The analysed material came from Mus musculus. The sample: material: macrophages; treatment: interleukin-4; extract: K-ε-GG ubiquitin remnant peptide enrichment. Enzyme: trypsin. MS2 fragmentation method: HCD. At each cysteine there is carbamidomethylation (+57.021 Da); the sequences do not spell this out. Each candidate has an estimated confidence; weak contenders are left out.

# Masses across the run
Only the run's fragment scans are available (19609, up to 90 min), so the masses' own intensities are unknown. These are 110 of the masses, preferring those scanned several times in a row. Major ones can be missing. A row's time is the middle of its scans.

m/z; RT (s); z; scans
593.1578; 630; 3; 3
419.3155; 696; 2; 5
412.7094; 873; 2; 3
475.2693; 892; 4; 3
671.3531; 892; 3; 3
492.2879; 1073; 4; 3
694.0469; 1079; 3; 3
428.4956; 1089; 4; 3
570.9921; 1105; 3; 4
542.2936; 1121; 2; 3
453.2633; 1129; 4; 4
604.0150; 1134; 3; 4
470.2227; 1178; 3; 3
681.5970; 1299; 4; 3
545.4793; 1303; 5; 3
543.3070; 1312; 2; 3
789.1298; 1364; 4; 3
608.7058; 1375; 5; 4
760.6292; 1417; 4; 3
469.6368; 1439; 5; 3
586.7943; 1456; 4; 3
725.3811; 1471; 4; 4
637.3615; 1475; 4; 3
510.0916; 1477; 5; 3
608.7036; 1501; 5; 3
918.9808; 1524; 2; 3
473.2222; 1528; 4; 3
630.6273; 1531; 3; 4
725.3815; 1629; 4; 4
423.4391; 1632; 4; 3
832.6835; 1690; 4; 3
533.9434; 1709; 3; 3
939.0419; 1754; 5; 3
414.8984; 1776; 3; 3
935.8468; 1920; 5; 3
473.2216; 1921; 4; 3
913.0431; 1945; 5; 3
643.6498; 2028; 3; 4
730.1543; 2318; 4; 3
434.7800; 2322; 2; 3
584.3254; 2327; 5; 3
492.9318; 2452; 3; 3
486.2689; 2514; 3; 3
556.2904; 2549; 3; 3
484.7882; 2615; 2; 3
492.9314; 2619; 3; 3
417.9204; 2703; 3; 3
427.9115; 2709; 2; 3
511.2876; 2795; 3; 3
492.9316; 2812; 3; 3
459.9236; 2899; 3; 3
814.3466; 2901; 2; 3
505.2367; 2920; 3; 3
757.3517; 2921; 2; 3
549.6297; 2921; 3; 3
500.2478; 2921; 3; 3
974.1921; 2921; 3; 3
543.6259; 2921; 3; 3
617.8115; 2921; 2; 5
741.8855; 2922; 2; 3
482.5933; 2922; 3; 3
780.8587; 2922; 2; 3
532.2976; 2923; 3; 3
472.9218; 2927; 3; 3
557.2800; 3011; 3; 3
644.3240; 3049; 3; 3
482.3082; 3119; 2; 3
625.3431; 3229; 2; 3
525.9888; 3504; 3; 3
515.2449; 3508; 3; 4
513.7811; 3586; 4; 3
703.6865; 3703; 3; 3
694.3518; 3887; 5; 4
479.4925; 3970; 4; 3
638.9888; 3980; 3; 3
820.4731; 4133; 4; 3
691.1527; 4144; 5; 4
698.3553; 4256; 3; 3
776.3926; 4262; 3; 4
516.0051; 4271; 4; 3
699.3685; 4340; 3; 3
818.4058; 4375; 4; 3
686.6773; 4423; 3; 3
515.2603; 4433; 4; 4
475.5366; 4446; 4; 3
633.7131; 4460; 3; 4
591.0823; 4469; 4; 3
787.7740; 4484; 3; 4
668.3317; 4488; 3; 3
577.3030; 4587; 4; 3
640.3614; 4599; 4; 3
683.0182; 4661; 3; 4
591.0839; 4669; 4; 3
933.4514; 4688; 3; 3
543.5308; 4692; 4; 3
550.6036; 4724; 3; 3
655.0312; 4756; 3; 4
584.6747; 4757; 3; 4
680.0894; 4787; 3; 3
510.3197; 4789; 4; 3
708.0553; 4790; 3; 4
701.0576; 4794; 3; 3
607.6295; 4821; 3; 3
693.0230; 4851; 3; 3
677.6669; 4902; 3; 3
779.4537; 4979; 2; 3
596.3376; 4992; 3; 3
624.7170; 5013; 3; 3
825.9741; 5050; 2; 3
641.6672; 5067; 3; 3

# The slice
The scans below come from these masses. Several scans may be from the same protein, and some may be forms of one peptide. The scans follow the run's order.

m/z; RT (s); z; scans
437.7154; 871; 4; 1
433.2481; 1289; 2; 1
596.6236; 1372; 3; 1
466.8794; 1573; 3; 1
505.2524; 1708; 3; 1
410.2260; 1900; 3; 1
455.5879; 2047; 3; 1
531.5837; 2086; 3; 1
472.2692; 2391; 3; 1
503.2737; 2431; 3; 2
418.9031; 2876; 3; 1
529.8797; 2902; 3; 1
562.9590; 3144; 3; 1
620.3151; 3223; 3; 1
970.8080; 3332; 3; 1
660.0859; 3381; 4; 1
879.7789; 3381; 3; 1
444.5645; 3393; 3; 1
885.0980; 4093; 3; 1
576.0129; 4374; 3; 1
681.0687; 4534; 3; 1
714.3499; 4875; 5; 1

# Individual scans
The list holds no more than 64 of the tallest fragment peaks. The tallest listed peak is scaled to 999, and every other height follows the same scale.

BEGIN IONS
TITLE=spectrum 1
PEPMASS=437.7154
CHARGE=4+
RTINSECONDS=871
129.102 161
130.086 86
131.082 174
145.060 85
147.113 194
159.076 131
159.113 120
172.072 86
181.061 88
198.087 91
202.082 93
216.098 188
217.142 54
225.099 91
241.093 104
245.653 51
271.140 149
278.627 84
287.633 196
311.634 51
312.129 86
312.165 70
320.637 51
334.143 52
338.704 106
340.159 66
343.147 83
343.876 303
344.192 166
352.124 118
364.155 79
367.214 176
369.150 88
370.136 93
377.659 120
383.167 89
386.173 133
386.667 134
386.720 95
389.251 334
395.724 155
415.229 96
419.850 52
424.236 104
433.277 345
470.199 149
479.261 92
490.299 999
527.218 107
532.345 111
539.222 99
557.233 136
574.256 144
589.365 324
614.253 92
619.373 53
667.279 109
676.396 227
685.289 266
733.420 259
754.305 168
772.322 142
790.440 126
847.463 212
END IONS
Fragment annotation: 147.113 is y1 +K, 389.251 is y2 +K[GG], 490.299 is y3 +T, 245.653 is y3^2, 589.365 is y4 +V, 676.396 is y5 +S, 338.704 is y5^2, 733.420 is y6 +G, 367.214 is y6^2, 790.440 is y7 +G, 395.724 is y7^2, 847.463 is y8 +G, 424.236 is y8^2, 159.076 is b2 +AS, 383.167 is b4 +SH, 470.199 is b5 +S, 557.233 is b6 +S, 685.289 is b7 +Q, 343.147 is b7^2, 772.322 is b8 +S, 386.667 is b8^2, 129.102 is y1-H2O, 130.086 is y1-NH3, 386.720 is y7-H2O^2, 415.229 is y8-H2O^2, 479.261 is y9-H2O^2, 539.222 is b6-H2O, 667.279 is b7-H2O, 334.143 is b7-H2O^2, 754.305 is b8-H2O, 377.659 is b8-H2O^2, 527.218 is b12-H2O^2, 131.082 is a2, 145.060 is int(GS), 172.072 is int(GGG), 198.087 is int(SQ-H2O), 202.082 is int(GGS), 216.098 is int(SQ), 225.099 is int(SH), 312.129 is int(SSH), 344.192 is int(TK[GG])
Possible sequences:
* ASSHSSQSQGGGSVTK[GG]K with an M+1 precursor (99%)
From: Prelamin-A/C (Lmna, P48678)

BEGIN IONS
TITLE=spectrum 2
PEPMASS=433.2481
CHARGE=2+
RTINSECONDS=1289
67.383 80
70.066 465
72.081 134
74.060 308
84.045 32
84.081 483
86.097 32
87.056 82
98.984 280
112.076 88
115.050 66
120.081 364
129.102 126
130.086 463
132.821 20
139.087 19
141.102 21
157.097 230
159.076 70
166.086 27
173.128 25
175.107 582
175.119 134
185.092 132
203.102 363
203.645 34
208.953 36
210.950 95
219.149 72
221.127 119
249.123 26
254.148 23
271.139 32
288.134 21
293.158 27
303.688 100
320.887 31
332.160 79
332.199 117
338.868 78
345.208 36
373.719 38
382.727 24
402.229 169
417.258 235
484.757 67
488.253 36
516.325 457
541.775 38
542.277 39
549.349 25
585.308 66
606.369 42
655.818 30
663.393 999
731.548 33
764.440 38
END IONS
Fragment annotation: no ion series assigned
Possible sequences: none found

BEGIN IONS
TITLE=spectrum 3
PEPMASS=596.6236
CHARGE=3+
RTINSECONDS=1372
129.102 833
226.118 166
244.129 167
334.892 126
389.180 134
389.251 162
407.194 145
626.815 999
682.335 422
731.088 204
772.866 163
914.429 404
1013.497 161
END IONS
Fragment annotation: 389.251 is y2 +K[GG]K, 914.429 is y7, 1013.497 is y8 +V, 626.815 is y11^2 +PAA, 772.866 is y13^2 +YE, 244.129 is b2 +DK, 407.194 is b3 +Y, 129.102 is y1-H2O, 682.335 is y12-H2O^2, 226.118 is b2-H2O, 389.180 is b3-H2O
Possible sequences:
* DKYEPAAVSEHGDK[GG]K (90%)
From: Sodium/potassium-transporting ATPase subunit alpha-1 (Atp1a1, Q8VDN2)

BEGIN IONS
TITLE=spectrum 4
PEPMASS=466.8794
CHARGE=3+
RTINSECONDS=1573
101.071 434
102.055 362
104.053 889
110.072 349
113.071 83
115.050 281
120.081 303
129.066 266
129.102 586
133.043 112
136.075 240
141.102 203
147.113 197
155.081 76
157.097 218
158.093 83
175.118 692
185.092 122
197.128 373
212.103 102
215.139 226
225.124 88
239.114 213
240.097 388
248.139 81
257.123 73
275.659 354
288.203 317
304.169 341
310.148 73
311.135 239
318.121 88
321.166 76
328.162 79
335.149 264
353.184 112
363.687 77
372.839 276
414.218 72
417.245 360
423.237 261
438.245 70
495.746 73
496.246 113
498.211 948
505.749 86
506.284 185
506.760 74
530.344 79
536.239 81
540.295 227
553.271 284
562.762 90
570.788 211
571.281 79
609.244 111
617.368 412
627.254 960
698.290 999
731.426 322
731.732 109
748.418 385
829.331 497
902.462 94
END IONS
Fragment annotation: 175.118 is y1 +R, 335.149 is y2 +C, 498.211 is y3 +Y, 627.254 is y4 +E, 698.290 is y5 +A, 829.331 is y6 +M, 536.239 is y7^2 +K[GG], 257.123 is b2 +QQ, 328.162 is b3 +A, 158.093 is y1-NH3, 318.121 is y2-NH3, 609.244 is y4-H2O, 239.114 is b2-H2O, 240.097 is b2-NH3, 310.148 is b3-H2O, 311.135 is b3-NH3, 553.271 is b4-NH3, 101.071 is a1, 102.055 is immonium E, 104.053 is immonium M, 133.043 is immonium C(cam), 136.075 is immonium Y
Possible sequences:
* QQAK[GG]MAEYCR (99%)
From: 1-phosphatidylinositol 4,5-bisphosphate phosphodiesterase beta-1 (Plcb1, Q9Z1B3) (or a close relative)

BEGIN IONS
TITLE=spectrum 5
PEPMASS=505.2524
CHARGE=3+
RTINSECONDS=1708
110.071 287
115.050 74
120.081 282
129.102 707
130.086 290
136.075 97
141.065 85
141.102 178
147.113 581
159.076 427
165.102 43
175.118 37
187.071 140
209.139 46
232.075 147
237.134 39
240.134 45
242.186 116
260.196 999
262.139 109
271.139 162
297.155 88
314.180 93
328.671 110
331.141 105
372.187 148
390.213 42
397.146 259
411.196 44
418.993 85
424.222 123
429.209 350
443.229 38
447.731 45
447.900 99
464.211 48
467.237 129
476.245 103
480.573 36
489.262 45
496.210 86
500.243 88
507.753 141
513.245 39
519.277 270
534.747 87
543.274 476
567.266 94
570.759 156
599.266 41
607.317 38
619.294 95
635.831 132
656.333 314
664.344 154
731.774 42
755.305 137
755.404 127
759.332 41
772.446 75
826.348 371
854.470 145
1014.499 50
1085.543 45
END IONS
Fragment annotation: 147.113 is y1 +K, 260.196 is y2 +L, 519.277 is y5 +GSD, 656.333 is y6 +H, 328.671 is y6^2, 755.404 is y7 +V, 854.470 is y8 +V, 1014.499 is y9 +C, 507.753 is y9^2, 1085.543 is y10 +A, 543.274 is y10^2, 664.344 is y11^2 +K[GG], 443.229 is y11^3, 187.071 is b2 +DA, 429.209 is b3 +K[GG], 500.243 is b4 +A, 129.102 is y1-H2O, 130.086 is y1-NH3, 242.186 is y2-H2O, 411.196 is b3-H2O, 159.076 is a2, 209.139 is int(VH-CO), 232.075 is int(AC), 237.134 is int(VH), 314.180 is int(AK[GG]), 331.141 is int(ACV), 397.146 is int(HGSD), 110.071 is immonium H
Possible sequences:
* DAK[GG]ACVVHGSDLK (99%)
From: Sodium/potassium-transporting ATPase subunit alpha-1 (Atp1a1, Q8VDN2)

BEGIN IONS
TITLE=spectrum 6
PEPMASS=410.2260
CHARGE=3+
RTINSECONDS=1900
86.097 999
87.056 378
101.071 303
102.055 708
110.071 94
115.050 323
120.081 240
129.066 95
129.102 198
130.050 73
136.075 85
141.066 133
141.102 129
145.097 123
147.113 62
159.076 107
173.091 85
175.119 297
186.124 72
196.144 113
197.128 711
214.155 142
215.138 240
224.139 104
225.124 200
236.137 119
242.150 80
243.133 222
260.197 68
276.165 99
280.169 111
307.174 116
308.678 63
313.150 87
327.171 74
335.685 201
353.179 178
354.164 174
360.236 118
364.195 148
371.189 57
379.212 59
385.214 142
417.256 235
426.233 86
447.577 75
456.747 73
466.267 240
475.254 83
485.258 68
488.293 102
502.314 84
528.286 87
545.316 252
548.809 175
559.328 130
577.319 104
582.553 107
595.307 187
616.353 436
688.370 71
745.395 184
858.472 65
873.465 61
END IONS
Fragment annotation: 175.119 is y1 +R, 417.256 is y2 +K[GG], 545.316 is y3 +Q, 616.353 is y4 +A, 308.678 is y4^2, 745.395 is y5 +E, 858.472 is y6 +L, 242.150 is b2 +QL, 371.189 is b3 +E, 528.286 is y3-NH3, 364.195 is y5-H2O^2, 485.258 is y7-H2O^2, 224.139 is b2-H2O, 225.124 is b2-NH3, 353.179 is b3-H2O, 354.164 is b3-NH3, 466.267 is b4-H2O, 595.307 is b5-H2O, 101.071 is a1, 214.155 is a2, 215.138 is int(LE-CO), 243.133 is int(LE), 86.097 is immonium L/I, 102.055 is immonium E
Possible sequences:
* QLELEAQK[GG]R (99%)
From: TBC1 domain family member 31 (Tbc1d31, Q6NXY1)

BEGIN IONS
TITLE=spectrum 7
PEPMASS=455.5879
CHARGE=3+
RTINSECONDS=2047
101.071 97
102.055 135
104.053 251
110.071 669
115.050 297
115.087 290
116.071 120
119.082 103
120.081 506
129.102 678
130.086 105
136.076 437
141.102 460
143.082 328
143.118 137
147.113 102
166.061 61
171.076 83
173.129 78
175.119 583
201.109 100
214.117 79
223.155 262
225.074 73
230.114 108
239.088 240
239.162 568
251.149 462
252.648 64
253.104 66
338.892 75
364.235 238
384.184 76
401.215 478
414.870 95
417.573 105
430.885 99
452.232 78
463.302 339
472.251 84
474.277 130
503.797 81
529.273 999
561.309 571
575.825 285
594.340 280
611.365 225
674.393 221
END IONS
Fragment annotation: 175.119 is y1 +R, 401.215 is y3 +PE, 201.109 is y3^2, 472.251 is y4 +A, 529.273 is y5 +G, 251.149 is b2 +HL, 364.235 is b3 +L, 463.302 is b4 +V, 594.340 is b5 +M, 384.184 is y3-NH3, 223.155 is a2, 102.055 is immonium E, 104.053 is immonium M, 110.071 is immonium H
Possible sequences:
* HLLVMK[GG]GAPER (99%)
From: Sodium/potassium-transporting ATPase subunit alpha-1 (Atp1a1, Q8VDN2) (or a close relative)

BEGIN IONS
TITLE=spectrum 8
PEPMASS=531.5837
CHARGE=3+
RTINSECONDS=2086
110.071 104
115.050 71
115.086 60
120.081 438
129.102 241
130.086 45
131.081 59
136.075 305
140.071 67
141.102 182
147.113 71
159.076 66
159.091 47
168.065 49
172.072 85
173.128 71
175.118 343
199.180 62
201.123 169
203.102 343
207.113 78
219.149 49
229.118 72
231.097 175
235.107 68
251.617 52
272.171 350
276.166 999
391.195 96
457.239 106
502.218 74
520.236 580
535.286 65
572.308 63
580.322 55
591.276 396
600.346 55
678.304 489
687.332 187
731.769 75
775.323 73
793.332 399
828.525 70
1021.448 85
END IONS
Fragment annotation: 175.118 is y1 +R, 276.166 is y2 +T, 391.195 is y3 +D, 520.236 is y4 +E, 591.276 is y5 +A, 678.304 is y6 +S, 793.332 is y7 +D, 1021.448 is y9 +DL, 231.097 is b2 +TE, 572.308 is b4 +K[GG]V, 687.332 is b5 +D, 502.218 is y4-H2O, 251.617 is y4-H2O^2, 775.323 is y7-H2O, 203.102 is a2, 131.081 is int(SA-CO), 159.076 is int(SA), 201.123 is int(DL-CO), 229.118 is int(DL), 457.239 is int(K[GG]VD)
Possible sequences:
* TEK[GG]VDLDSAEDTR (99%)
From: DENN domain-containing protein 4C (Dennd4c, A6H8H2)

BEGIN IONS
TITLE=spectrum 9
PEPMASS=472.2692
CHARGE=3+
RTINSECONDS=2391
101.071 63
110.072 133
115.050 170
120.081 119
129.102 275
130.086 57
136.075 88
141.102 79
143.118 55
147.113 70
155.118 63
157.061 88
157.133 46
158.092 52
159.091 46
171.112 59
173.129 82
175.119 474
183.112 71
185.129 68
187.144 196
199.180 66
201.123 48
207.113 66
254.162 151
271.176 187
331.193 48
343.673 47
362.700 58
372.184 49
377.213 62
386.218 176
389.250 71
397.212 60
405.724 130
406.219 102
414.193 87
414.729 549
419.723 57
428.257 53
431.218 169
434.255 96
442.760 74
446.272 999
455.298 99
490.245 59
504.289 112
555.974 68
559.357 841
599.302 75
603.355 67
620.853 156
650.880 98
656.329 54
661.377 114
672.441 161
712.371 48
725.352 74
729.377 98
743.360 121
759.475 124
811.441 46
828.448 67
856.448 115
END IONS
Fragment annotation: 175.119 is y1 +R, 389.250 is y3 +TL, 446.272 is y4 +G, 559.357 is y5 +L, 672.441 is y6 +L, 759.475 is y7 +S, 254.162 is b2 +RP, 414.193 is b3 +C, 656.329 is b4 +K[GG], 743.360 is b5 +S, 372.184 is b5^2, 856.448 is b6 +L, 620.853 is b10^2, 158.092 is y1-NH3, 271.176 is y2-NH3, 428.257 is y4-H2O, 725.352 is b5-H2O, 419.723 is b6-H2O^2, 828.448 is a6, 143.118 is int(LG-CO), 171.112 is int(LG), 173.129 is int(SL-CO), 183.112 is int(SL-H2O), 201.123 is int(SL)
Possible sequences:
* RPCK[GG]SLLGTLR (99%)
From: DENN domain-containing protein 4C (Dennd4c, A6H8H2)

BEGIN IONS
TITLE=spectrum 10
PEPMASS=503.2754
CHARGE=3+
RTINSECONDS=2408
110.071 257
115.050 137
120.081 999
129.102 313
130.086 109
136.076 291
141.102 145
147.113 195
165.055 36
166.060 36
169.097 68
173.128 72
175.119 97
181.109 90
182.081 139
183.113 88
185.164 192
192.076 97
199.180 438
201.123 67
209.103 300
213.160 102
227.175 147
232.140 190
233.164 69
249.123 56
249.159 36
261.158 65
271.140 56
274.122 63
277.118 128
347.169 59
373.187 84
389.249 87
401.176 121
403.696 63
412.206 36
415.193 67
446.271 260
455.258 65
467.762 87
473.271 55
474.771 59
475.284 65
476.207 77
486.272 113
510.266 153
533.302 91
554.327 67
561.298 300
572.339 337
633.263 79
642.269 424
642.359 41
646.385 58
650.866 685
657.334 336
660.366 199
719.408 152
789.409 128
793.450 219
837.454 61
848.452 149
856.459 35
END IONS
Fragment annotation: 147.113 is y1 +K, 389.249 is y2 +K[GG], 446.271 is y3 +G, 561.298 is y4 +D, 660.366 is y5 +V, 789.409 is y6 +E, 473.271 is b5, 572.339 is b6 +V, 719.408 is b7 +F, 848.452 is b8 +E, 129.102 is y1-H2O, 130.086 is y1-NH3, 642.359 is y5-H2O, 169.097 is b2-NH3, 455.258 is b5-H2O, 554.327 is b6-H2O, 415.193 is int(DGK[GG]), 120.081 is immonium F
Possible sequences:
* KGSISVFEVDGK[GG]K (99%)
From: Histone acetyltransferase KAT7 (Kat7, Q5SVQ0)

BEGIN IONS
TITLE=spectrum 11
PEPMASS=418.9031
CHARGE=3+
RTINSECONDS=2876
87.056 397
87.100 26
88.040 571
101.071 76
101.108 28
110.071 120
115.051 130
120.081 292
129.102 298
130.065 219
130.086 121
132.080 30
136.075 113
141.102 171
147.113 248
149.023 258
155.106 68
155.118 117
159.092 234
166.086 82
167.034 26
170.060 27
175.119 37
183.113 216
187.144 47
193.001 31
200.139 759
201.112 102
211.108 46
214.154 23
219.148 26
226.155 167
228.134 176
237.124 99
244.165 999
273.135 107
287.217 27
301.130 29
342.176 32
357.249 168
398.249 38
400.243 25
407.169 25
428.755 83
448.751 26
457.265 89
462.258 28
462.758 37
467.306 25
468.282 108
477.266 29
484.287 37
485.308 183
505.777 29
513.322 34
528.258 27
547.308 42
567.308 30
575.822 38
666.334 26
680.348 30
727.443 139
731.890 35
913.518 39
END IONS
Fragment annotation: 147.113 is y1 +K, 244.165 is y2 +P, 357.249 is y3 +L, 485.308 is y4 +Q, 727.443 is y5 +K[GG], 913.518 is y6 +W, 457.265 is y6^2, 228.134 is b2 +NI, 342.176 is b3 +N, 528.258 is b4 +W, 129.102 is y1-H2O, 130.086 is y1-NH3, 226.155 is y2-H2O, 468.282 is y4-NH3, 448.751 is y6-NH3^2, 505.777 is y7-NH3^2, 211.108 is b2-NH3, 87.056 is a1, 200.139 is a2, 273.135 is int(NW-CO), 301.130 is int(NW), 484.287 is int(K[GG]QL), 101.071 is immonium Q, 101.108 is immonium K, 159.092 is immonium W
Possible sequences:
* NINWK[GG]QLPK (99%)
From: DENN domain-containing protein 4C (Dennd4c, A6H8H2)

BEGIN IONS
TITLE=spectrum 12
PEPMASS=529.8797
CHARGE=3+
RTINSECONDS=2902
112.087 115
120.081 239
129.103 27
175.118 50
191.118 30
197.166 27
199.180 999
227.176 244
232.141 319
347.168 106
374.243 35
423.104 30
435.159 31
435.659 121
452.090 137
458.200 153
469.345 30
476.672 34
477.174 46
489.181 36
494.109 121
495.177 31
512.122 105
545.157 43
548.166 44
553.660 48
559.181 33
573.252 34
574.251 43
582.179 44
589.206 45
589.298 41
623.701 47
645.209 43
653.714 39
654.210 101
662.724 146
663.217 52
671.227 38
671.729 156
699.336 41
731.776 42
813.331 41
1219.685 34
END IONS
Fragment annotation: no ion series assigned
Possible sequences: no peptide assigned

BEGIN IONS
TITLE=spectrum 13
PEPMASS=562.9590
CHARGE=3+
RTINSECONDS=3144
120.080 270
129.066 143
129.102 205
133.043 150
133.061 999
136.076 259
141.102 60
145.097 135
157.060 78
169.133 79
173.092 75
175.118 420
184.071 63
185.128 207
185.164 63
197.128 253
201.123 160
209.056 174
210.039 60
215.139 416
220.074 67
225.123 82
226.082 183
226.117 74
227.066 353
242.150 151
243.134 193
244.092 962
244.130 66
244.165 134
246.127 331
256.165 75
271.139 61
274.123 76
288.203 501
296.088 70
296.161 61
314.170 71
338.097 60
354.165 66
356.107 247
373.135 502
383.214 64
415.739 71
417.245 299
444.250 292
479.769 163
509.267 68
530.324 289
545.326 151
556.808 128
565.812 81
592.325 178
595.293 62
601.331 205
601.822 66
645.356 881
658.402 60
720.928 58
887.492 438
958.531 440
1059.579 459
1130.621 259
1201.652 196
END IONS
Fragment annotation: 175.118 is y1 +R, 288.203 is y2 +I, 417.245 is y3 +E, 530.324 is y4 +L, 645.356 is y5 +D, 887.492 is y6 +K[GG], 444.250 is y6^2, 958.531 is y7 +A, 479.769 is y7^2, 1059.579 is y8 +T, 1130.621 is y9 +A, 565.812 is y9^2, 1201.652 is y10 +A, 601.331 is y10^2, 244.092 is b2 +DQ, 373.135 is b3 +E, 556.808 is y9-H2O^2, 592.325 is y10-H2O^2, 226.082 is b2-H2O, 227.066 is b2-NH3, 356.107 is b3-NH3, 145.097 is int(AT-CO), 173.092 is int(AT), 185.128 is int(IA), 215.139 is int(EI-CO), 225.123 is int(EI-H2O), 226.117 is int(AAT-H2O), 243.134 is int(EI), 244.130 is int(AAT), 256.165 is int(IAA), 296.161 is int(EIA-H2O), 314.170 is int(EIA)
Possible sequences:
* DQEIAATAK[GG]DLEIR (99%)
From: TBC1 domain family member 31 (Tbc1d31, Q6NXY1)

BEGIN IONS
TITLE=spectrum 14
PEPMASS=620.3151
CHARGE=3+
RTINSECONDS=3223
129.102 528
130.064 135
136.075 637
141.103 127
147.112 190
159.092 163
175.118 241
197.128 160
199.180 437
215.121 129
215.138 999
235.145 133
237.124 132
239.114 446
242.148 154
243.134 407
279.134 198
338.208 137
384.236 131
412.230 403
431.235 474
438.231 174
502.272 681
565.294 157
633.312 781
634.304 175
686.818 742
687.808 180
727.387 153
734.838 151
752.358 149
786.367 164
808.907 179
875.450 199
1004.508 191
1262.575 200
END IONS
Fragment annotation: 175.118 is y1 +R, 431.235 is y3 +QQ, 502.272 is y4 +A, 633.312 is y5 +M, 875.450 is y6 +K[GG], 438.231 is y6^2, 1262.575 is y9 +EEE, 752.358 is y11^2 +LQ, 808.907 is y12^2 +L, 243.134 is b2 +EI, 686.818 is y10-H2O^2, 338.208 is b3-H2O, 215.138 is a2, 242.148 is int(LQ)
Possible sequences:
* EILLQEEEK[GG]MAQQR (99%)
From: TBC1 domain family member 31 (Tbc1d31, Q6NXY1)

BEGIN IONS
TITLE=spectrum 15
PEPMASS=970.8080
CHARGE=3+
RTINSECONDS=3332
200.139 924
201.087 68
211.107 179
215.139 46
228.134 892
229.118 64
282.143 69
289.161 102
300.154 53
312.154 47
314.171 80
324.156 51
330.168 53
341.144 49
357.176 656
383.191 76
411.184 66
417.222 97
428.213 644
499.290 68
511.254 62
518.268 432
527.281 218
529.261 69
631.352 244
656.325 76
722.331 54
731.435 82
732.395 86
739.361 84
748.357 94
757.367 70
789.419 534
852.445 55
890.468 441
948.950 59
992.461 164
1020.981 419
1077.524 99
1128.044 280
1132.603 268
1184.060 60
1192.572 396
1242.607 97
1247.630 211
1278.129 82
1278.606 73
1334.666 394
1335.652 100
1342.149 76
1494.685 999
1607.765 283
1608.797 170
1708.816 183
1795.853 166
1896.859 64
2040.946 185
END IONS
Fragment annotation: 289.161 is y2 +NR, 417.222 is y3 +Q, 518.268 is y4 +T, 631.352 is y5 +L, 732.395 is y6 +T, 789.419 is y7 +G, 890.468 is y8 +T, 1132.603 is y9 +K[GG], 1247.630 is y10 +D, 1334.666 is y11 +S, 1494.685 is y12 +C, 1607.765 is y13 +I, 1708.816 is y14 +T, 1795.853 is y15 +S, 948.950 is y16^2 +T, 992.461 is y17^2 +S, 2040.946 is y18 +G, 1020.981 is y18^2, 1077.524 is y19^2 +L, 1128.044 is y20^2 +T, 1192.572 is y21^2 +E, 1342.149 is y24^2 +EAV, 228.134 is b2 +NL, 357.176 is b3 +E, 428.213 is b4 +A, 527.281 is b5 +V, 656.325 is b6 +E, 757.367 is b7 +T, 1184.060 is y21-NH3^2, 211.107 is b2-NH3, 411.184 is b4-NH3, 739.361 is b7-H2O, 852.445 is b8-H2O, 200.139 is a2, 201.087 is int(EA), 215.139 is int(TL), 229.118 is int(VE), 282.143 is int(EAV-H2O), 300.154 is int(EAV), 314.171 is int(LEA)
Possible sequences:
* NLEAVETLGSTSTICSDK[GG]TGTLTQNR (99%)
From: Sodium/potassium-transporting ATPase subunit alpha-1 (Atp1a1, Q8VDN2) (or a close relative)

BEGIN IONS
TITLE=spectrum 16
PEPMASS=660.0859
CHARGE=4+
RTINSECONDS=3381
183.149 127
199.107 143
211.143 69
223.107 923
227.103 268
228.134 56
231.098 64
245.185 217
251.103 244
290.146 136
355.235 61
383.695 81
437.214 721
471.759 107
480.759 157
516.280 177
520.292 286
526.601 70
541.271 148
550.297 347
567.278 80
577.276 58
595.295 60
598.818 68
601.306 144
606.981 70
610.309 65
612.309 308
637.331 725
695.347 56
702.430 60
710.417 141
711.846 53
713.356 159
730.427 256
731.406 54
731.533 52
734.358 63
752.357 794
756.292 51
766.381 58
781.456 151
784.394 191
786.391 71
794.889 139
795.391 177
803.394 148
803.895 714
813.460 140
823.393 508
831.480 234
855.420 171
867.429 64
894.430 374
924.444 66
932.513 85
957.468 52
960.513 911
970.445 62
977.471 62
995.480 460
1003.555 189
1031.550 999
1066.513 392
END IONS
Fragment annotation: 290.146 is y2 +DR, 437.214 is y3 +F, 550.297 is y4 +L, 637.331 is y5 +S, 752.357 is y6 +D, 823.393 is y7 +A, 894.430 is y8 +A, 995.480 is y9 +T, 1066.513 is y10 +A, 711.846 is y12^2 +NK[GG], 803.895 is y14^2 +PS, 251.103 is b2 +SY, 520.292 is b4 +LR, 730.427 is b6 +PI, 831.480 is b7 +T, 960.513 is b8 +E, 480.759 is b8^2, 1031.550 is b9 +A, 516.280 is b9^2, 977.471 is y9-H2O, 794.889 is y14-H2O^2, 795.391 is y14-NH3^2, 813.460 is b7-H2O, 471.759 is b8-H2O^2, 223.107 is a2, 702.430 is a6, 1003.555 is a9, 183.149 is int(PI-CO), 211.143 is int(PI), 231.098 is int(TE), 541.271 is int(PSNK[GG]), 612.309 is int(PSNK[GG]A), 713.356 is int(PSNK[GG]AT)
Possible sequences:
* SYLRPITEAPSNK[GG]ATAADSLFDR (99%)
From: DENN domain-containing protein 4C (Dennd4c, A6H8H2)

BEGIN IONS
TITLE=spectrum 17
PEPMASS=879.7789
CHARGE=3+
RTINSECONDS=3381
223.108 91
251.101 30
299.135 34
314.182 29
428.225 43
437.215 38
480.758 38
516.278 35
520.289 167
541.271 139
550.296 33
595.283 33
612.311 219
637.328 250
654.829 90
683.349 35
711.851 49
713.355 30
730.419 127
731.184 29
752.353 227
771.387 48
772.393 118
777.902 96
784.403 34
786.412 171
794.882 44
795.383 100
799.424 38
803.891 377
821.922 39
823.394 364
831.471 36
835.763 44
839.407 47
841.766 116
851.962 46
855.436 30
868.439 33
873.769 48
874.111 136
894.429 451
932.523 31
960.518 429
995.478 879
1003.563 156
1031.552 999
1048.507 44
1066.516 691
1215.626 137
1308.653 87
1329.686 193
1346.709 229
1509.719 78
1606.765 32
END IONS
The same neutral mass as scan 16, at another charge and at about the same time. The peaks in common include scan 16's y5, y6, y7, y8, y9, y10, y12^2 and y14^2.
Fragment annotation: 437.215 is y3 +FDR, 550.296 is y4 +L, 637.328 is y5 +S, 752.353 is y6 +D, 823.394 is y7 +A, 894.429 is y8 +A, 995.478 is y9 +T, 1066.516 is y10 +A, 1308.653 is y11 +K[GG], 654.829 is y11^2, 711.851 is y12^2 +N, 1509.719 is y13 +S, 1606.765 is y14 +P, 803.891 is y14^2, 839.407 is y15^2 +A, 251.101 is b2 +SY, 520.289 is b4 +LR, 730.419 is b6 +PI, 831.471 is b7 +T, 960.518 is b8 +E, 480.758 is b8^2, 1031.552 is b9 +A, 516.278 is b9^2, 1215.626 is b11 +PS, 1329.686 is b12 +N, 786.412 is b13^2 +K[GG], 821.922 is b14^2 +A, 1048.507 is y10-H2O, 794.882 is y14-H2O^2, 795.383 is y14-NH3^2, 777.902 is b13-NH3^2, 223.108 is a2, 932.523 is a8, 873.769 is precursor-H2O^3, 874.111 is precursor-NH3^3, 299.135 is int(PSN), 314.182 is int(K[GG]A), 428.225 is int(NK[GG]A), 541.271 is int(PSNK[GG]), 612.311 is int(PSNK[GG]A), 713.355 is int(PSNK[GG]AT)
Possible sequences:
* SYLRPITEAPSNK[GG]ATAADSLFDR (99%)
From: DENN domain-containing protein 4C (Dennd4c, A6H8H2)

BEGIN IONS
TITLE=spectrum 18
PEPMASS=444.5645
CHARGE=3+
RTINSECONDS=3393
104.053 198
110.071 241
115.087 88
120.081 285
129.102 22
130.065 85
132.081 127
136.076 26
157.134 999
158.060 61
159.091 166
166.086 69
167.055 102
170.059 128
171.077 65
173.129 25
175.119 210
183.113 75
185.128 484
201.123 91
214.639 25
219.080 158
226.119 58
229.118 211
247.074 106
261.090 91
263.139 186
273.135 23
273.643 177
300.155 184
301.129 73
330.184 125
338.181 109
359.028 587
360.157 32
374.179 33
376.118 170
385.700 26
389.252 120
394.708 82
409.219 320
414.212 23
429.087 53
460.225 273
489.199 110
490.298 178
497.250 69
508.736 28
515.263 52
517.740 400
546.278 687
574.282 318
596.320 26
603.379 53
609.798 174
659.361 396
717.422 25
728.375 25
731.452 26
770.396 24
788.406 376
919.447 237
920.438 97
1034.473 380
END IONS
Fragment annotation: 175.119 is y1 +R, 338.181 is y2 +Y, 409.219 is y3 +A, 546.278 is y4 +H, 273.643 is y4^2, 659.361 is y5 +I, 330.184 is y5^2, 788.406 is y6 +E, 394.708 is y6^2, 919.447 is y7 +M, 460.225 is y7^2, 1034.473 is y8 +D, 517.740 is y8^2, 574.282 is y9^2 +L, 609.798 is y10^2 +A, 185.128 is b2 +LA, 770.396 is y6-H2O, 385.700 is y6-H2O^2, 508.736 is y8-H2O^2, 157.134 is a2, 201.123 is int(LD-CO), 219.080 is int(DM-CO), 229.118 is int(LD), 247.074 is int(DM), 261.090 is int(ME), 300.155 is int(ALD), 360.157 is int(LDM), 376.118 is int(DME), 489.199 is int(LDME), 104.053 is immonium M, 110.071 is immonium H, 136.076 is immonium Y
Possible sequences:
* LALDMEIHAYR (99%)
From: Prelamin-A/C (Lmna, P48678)

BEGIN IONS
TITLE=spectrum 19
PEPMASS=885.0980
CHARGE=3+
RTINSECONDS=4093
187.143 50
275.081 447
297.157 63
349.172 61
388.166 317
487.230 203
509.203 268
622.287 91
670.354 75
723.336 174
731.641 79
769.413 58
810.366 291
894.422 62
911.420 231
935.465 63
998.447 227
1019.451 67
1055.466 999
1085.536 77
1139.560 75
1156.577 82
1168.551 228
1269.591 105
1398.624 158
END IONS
Fragment annotation: 349.172 is y3 +SDK, 509.203 is y4 +C, 622.287 is y5 +I, 723.336 is y6 +T, 810.366 is y7 +S, 911.420 is y8 +T, 998.447 is y9 +S, 1055.466 is y10 +G, 1168.551 is y11 +L, 1269.591 is y12 +T, 275.081 is b2 +NC, 388.166 is b3 +L, 487.230 is b4 +V, 1085.536 is b8, 1156.577 is b9 +A, 1139.560 is b9-NH3
Possible sequences:
* NCLVK[GG]NLEAVETLGSTSTICSDK (99%)
From: Sodium/potassium-transporting ATPase subunit alpha-1 (Atp1a1, Q8VDN2) (or a close relative)

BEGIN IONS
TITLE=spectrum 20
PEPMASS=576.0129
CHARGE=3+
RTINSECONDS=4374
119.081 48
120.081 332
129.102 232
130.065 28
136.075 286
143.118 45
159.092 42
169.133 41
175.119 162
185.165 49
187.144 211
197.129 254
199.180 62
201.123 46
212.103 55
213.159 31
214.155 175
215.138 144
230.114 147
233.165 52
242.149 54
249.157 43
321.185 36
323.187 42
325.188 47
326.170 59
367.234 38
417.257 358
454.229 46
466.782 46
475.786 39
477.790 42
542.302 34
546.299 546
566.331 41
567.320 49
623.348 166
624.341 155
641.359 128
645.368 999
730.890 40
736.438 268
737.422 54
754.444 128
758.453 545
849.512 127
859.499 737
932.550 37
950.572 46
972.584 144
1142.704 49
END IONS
Fragment annotation: 175.119 is y1 +R, 417.257 is y2 +K[GG], 546.299 is y3 +E, 645.368 is y4 +V, 323.187 is y4^2, 758.453 is y5 +L, 859.499 is y6 +T, 972.584 is y7 +L, 242.149 is b2 +QL, 641.359 is b6, 754.444 is b7 +L, 477.790 is y7-H2O^2, 325.188 is b3-H2O, 326.170 is b3-NH3, 454.229 is b4-NH3, 566.331 is b5-H2O, 623.348 is b6-H2O, 624.341 is b6-NH3, 736.438 is b7-H2O, 737.422 is b7-NH3, 849.512 is b8-H2O, 950.572 is b9-H2O, 214.155 is a2, 185.165 is int(LV-CO), 187.144 is int(LT-CO), 197.129 is int(LT-H2O), 212.103 is int(TQ-H2O), 213.159 is int(LV), 215.138 is int(LT), 230.114 is int(TQ)
Possible sequences:
* QLTQLGLLTLVEK[GG]R (99%)
From: DENN domain-containing protein 4C (Dennd4c, A6H8H2)

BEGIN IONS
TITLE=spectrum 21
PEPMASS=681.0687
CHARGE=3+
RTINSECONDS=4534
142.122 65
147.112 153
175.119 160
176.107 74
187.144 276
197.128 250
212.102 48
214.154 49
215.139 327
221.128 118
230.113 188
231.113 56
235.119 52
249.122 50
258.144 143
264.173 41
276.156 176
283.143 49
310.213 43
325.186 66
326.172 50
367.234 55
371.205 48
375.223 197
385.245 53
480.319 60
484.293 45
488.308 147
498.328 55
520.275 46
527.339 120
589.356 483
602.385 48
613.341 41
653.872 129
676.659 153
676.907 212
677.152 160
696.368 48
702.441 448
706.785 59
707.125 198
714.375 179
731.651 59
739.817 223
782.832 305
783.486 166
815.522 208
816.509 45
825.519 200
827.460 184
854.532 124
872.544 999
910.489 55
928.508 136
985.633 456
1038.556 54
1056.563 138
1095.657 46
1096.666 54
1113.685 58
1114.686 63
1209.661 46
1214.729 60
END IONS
Fragment annotation: 147.112 is y1 +K, 276.156 is y2 +E, 375.223 is y3 +V, 488.308 is y4 +L, 589.356 is y5 +T, 702.441 is y6 +L, 815.522 is y7 +L, 872.544 is y8 +G, 985.633 is y9 +L, 1113.685 is y10 +Q, 1214.729 is y11 +T, 215.139 is b2 +LT, 714.375 is b5 +EK[GG]Q, 827.460 is b6 +L, 928.508 is b7 +T, 1056.563 is b8 +Q, 258.144 is y2-H2O, 854.532 is y8-H2O, 1096.666 is y10-NH3, 197.128 is b2-H2O, 326.172 is b3-H2O, 696.368 is b5-H2O, 910.489 is b7-H2O, 1038.556 is b8-H2O, 520.275 is b8-NH3^2, 187.144 is a2, 212.102 is int(TQ-H2O), 230.113 is int(TQ), 371.205 is int(K[GG]Q), 385.245 is int(GLLT), 1114.686 is y10 13C
Possible sequences:
* LTEK[GG]QLTQLGLLTLVEK (99%)
From: DENN domain-containing protein 4C (Dennd4c, A6H8H2)

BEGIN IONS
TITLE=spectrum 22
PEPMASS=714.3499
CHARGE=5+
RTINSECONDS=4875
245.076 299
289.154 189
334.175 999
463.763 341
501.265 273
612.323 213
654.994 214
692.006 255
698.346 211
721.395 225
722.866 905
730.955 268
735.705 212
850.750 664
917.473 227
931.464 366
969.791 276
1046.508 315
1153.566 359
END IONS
Fragment annotation: 463.763 is y8^2, 722.866 is y13^2, 917.473 is y15^2 +FK[GG], 654.994 is y16^3 +E, 1046.508 is y17^2 +E, 735.705 is y18^3 +L, 1153.566 is y19^2 +T, 334.175 is b3 +GYL, 245.076 is int(DE)
Possible sequences:
* GYLVTQDELDQTLEEFK[GG]AQFGDKPSEGRPR (90%)
From: DNA-directed RNA polymerases I, II, and III subunit RPABC1 (Polr2e, Q80UW8)

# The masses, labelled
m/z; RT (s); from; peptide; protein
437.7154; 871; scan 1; ASSHSSQSQGGGSVTK[GG]K with an M+1 precursor; Lmna
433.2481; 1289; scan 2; unassigned; -
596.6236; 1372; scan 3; DKYEPAAVSEHGDK[GG]K; Atp1a1
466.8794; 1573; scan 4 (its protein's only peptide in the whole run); QQAK[GG]MAEYCR; Plcb1 (or a close relative) (rests on one peptide)
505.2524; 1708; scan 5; DAK[GG]ACVVHGSDLK; Atp1a1
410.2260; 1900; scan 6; QLELEAQK[GG]R; Tbc1d31
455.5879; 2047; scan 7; HLLVMK[GG]GAPER; Atp1a1 (or a close relative)
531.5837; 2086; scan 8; TEK[GG]VDLDSAEDTR; Dennd4c
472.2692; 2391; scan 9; RPCK[GG]SLLGTLR; Dennd4c
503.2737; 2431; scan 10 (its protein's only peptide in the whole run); KGSISVFEVDGK[GG]K; Kat7 (rests on one peptide)
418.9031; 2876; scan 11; NINWK[GG]QLPK; Dennd4c
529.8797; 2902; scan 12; unassigned; -
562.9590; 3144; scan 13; DQEIAATAK[GG]DLEIR; Tbc1d31
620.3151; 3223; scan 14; EILLQEEEK[GG]MAQQR; Tbc1d31
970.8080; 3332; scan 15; NLEAVETLGSTSTICSDK[GG]TGTLTQNR; Atp1a1 (or a close relative)
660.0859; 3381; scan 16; SYLRPITEAPSNK[GG]ATAADSLFDR; Dennd4c
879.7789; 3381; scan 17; SYLRPITEAPSNK[GG]ATAADSLFDR; Dennd4c
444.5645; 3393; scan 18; LALDMEIHAYR; Lmna
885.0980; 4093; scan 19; NCLVK[GG]NLEAVETLGSTSTICSDK; Atp1a1 (or a close relative)
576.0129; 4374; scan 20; QLTQLGLLTLVEK[GG]R; Dennd4c
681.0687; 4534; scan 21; LTEK[GG]QLTQLGLLTLVEK; Dennd4c
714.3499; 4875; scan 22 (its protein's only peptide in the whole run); GYLVTQDELDQTLEEFK[GG]AQFGDKPSEGRPR; Polr2e (rests on one peptide)

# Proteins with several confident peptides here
- Scans 1 and 18: 2 peptides of Prelamin-A/C (Lmna, P48678). These scans cover residues 367-377 and 402-418 of its 665 residues.
- Scans 3, 5, 7, 15 and 19: 5 peptides of Sodium/potassium-transporting ATPase subunit alpha-1 (Atp1a1, Q8VDN2). These scans cover residues 8-22, 355-385, 503-513 and 659-671 of its 1023 residues. 3 of the peptides could also come from a close relative.
- Scans 6, 13 and 14: 3 peptides of TBC1 domain family member 31 (Tbc1d31, Q6NXY1). These scans cover residues 742-755 and 807-829 of its 996 residues.
- Scans 8, 9, 11, 16, 17, 20 and 21: 6 peptides of DENN domain-containing protein 4C (Dennd4c, A6H8H2). These scans cover residues 283-300, 501-520, 578-600 and 660-672 of its 1906 residues.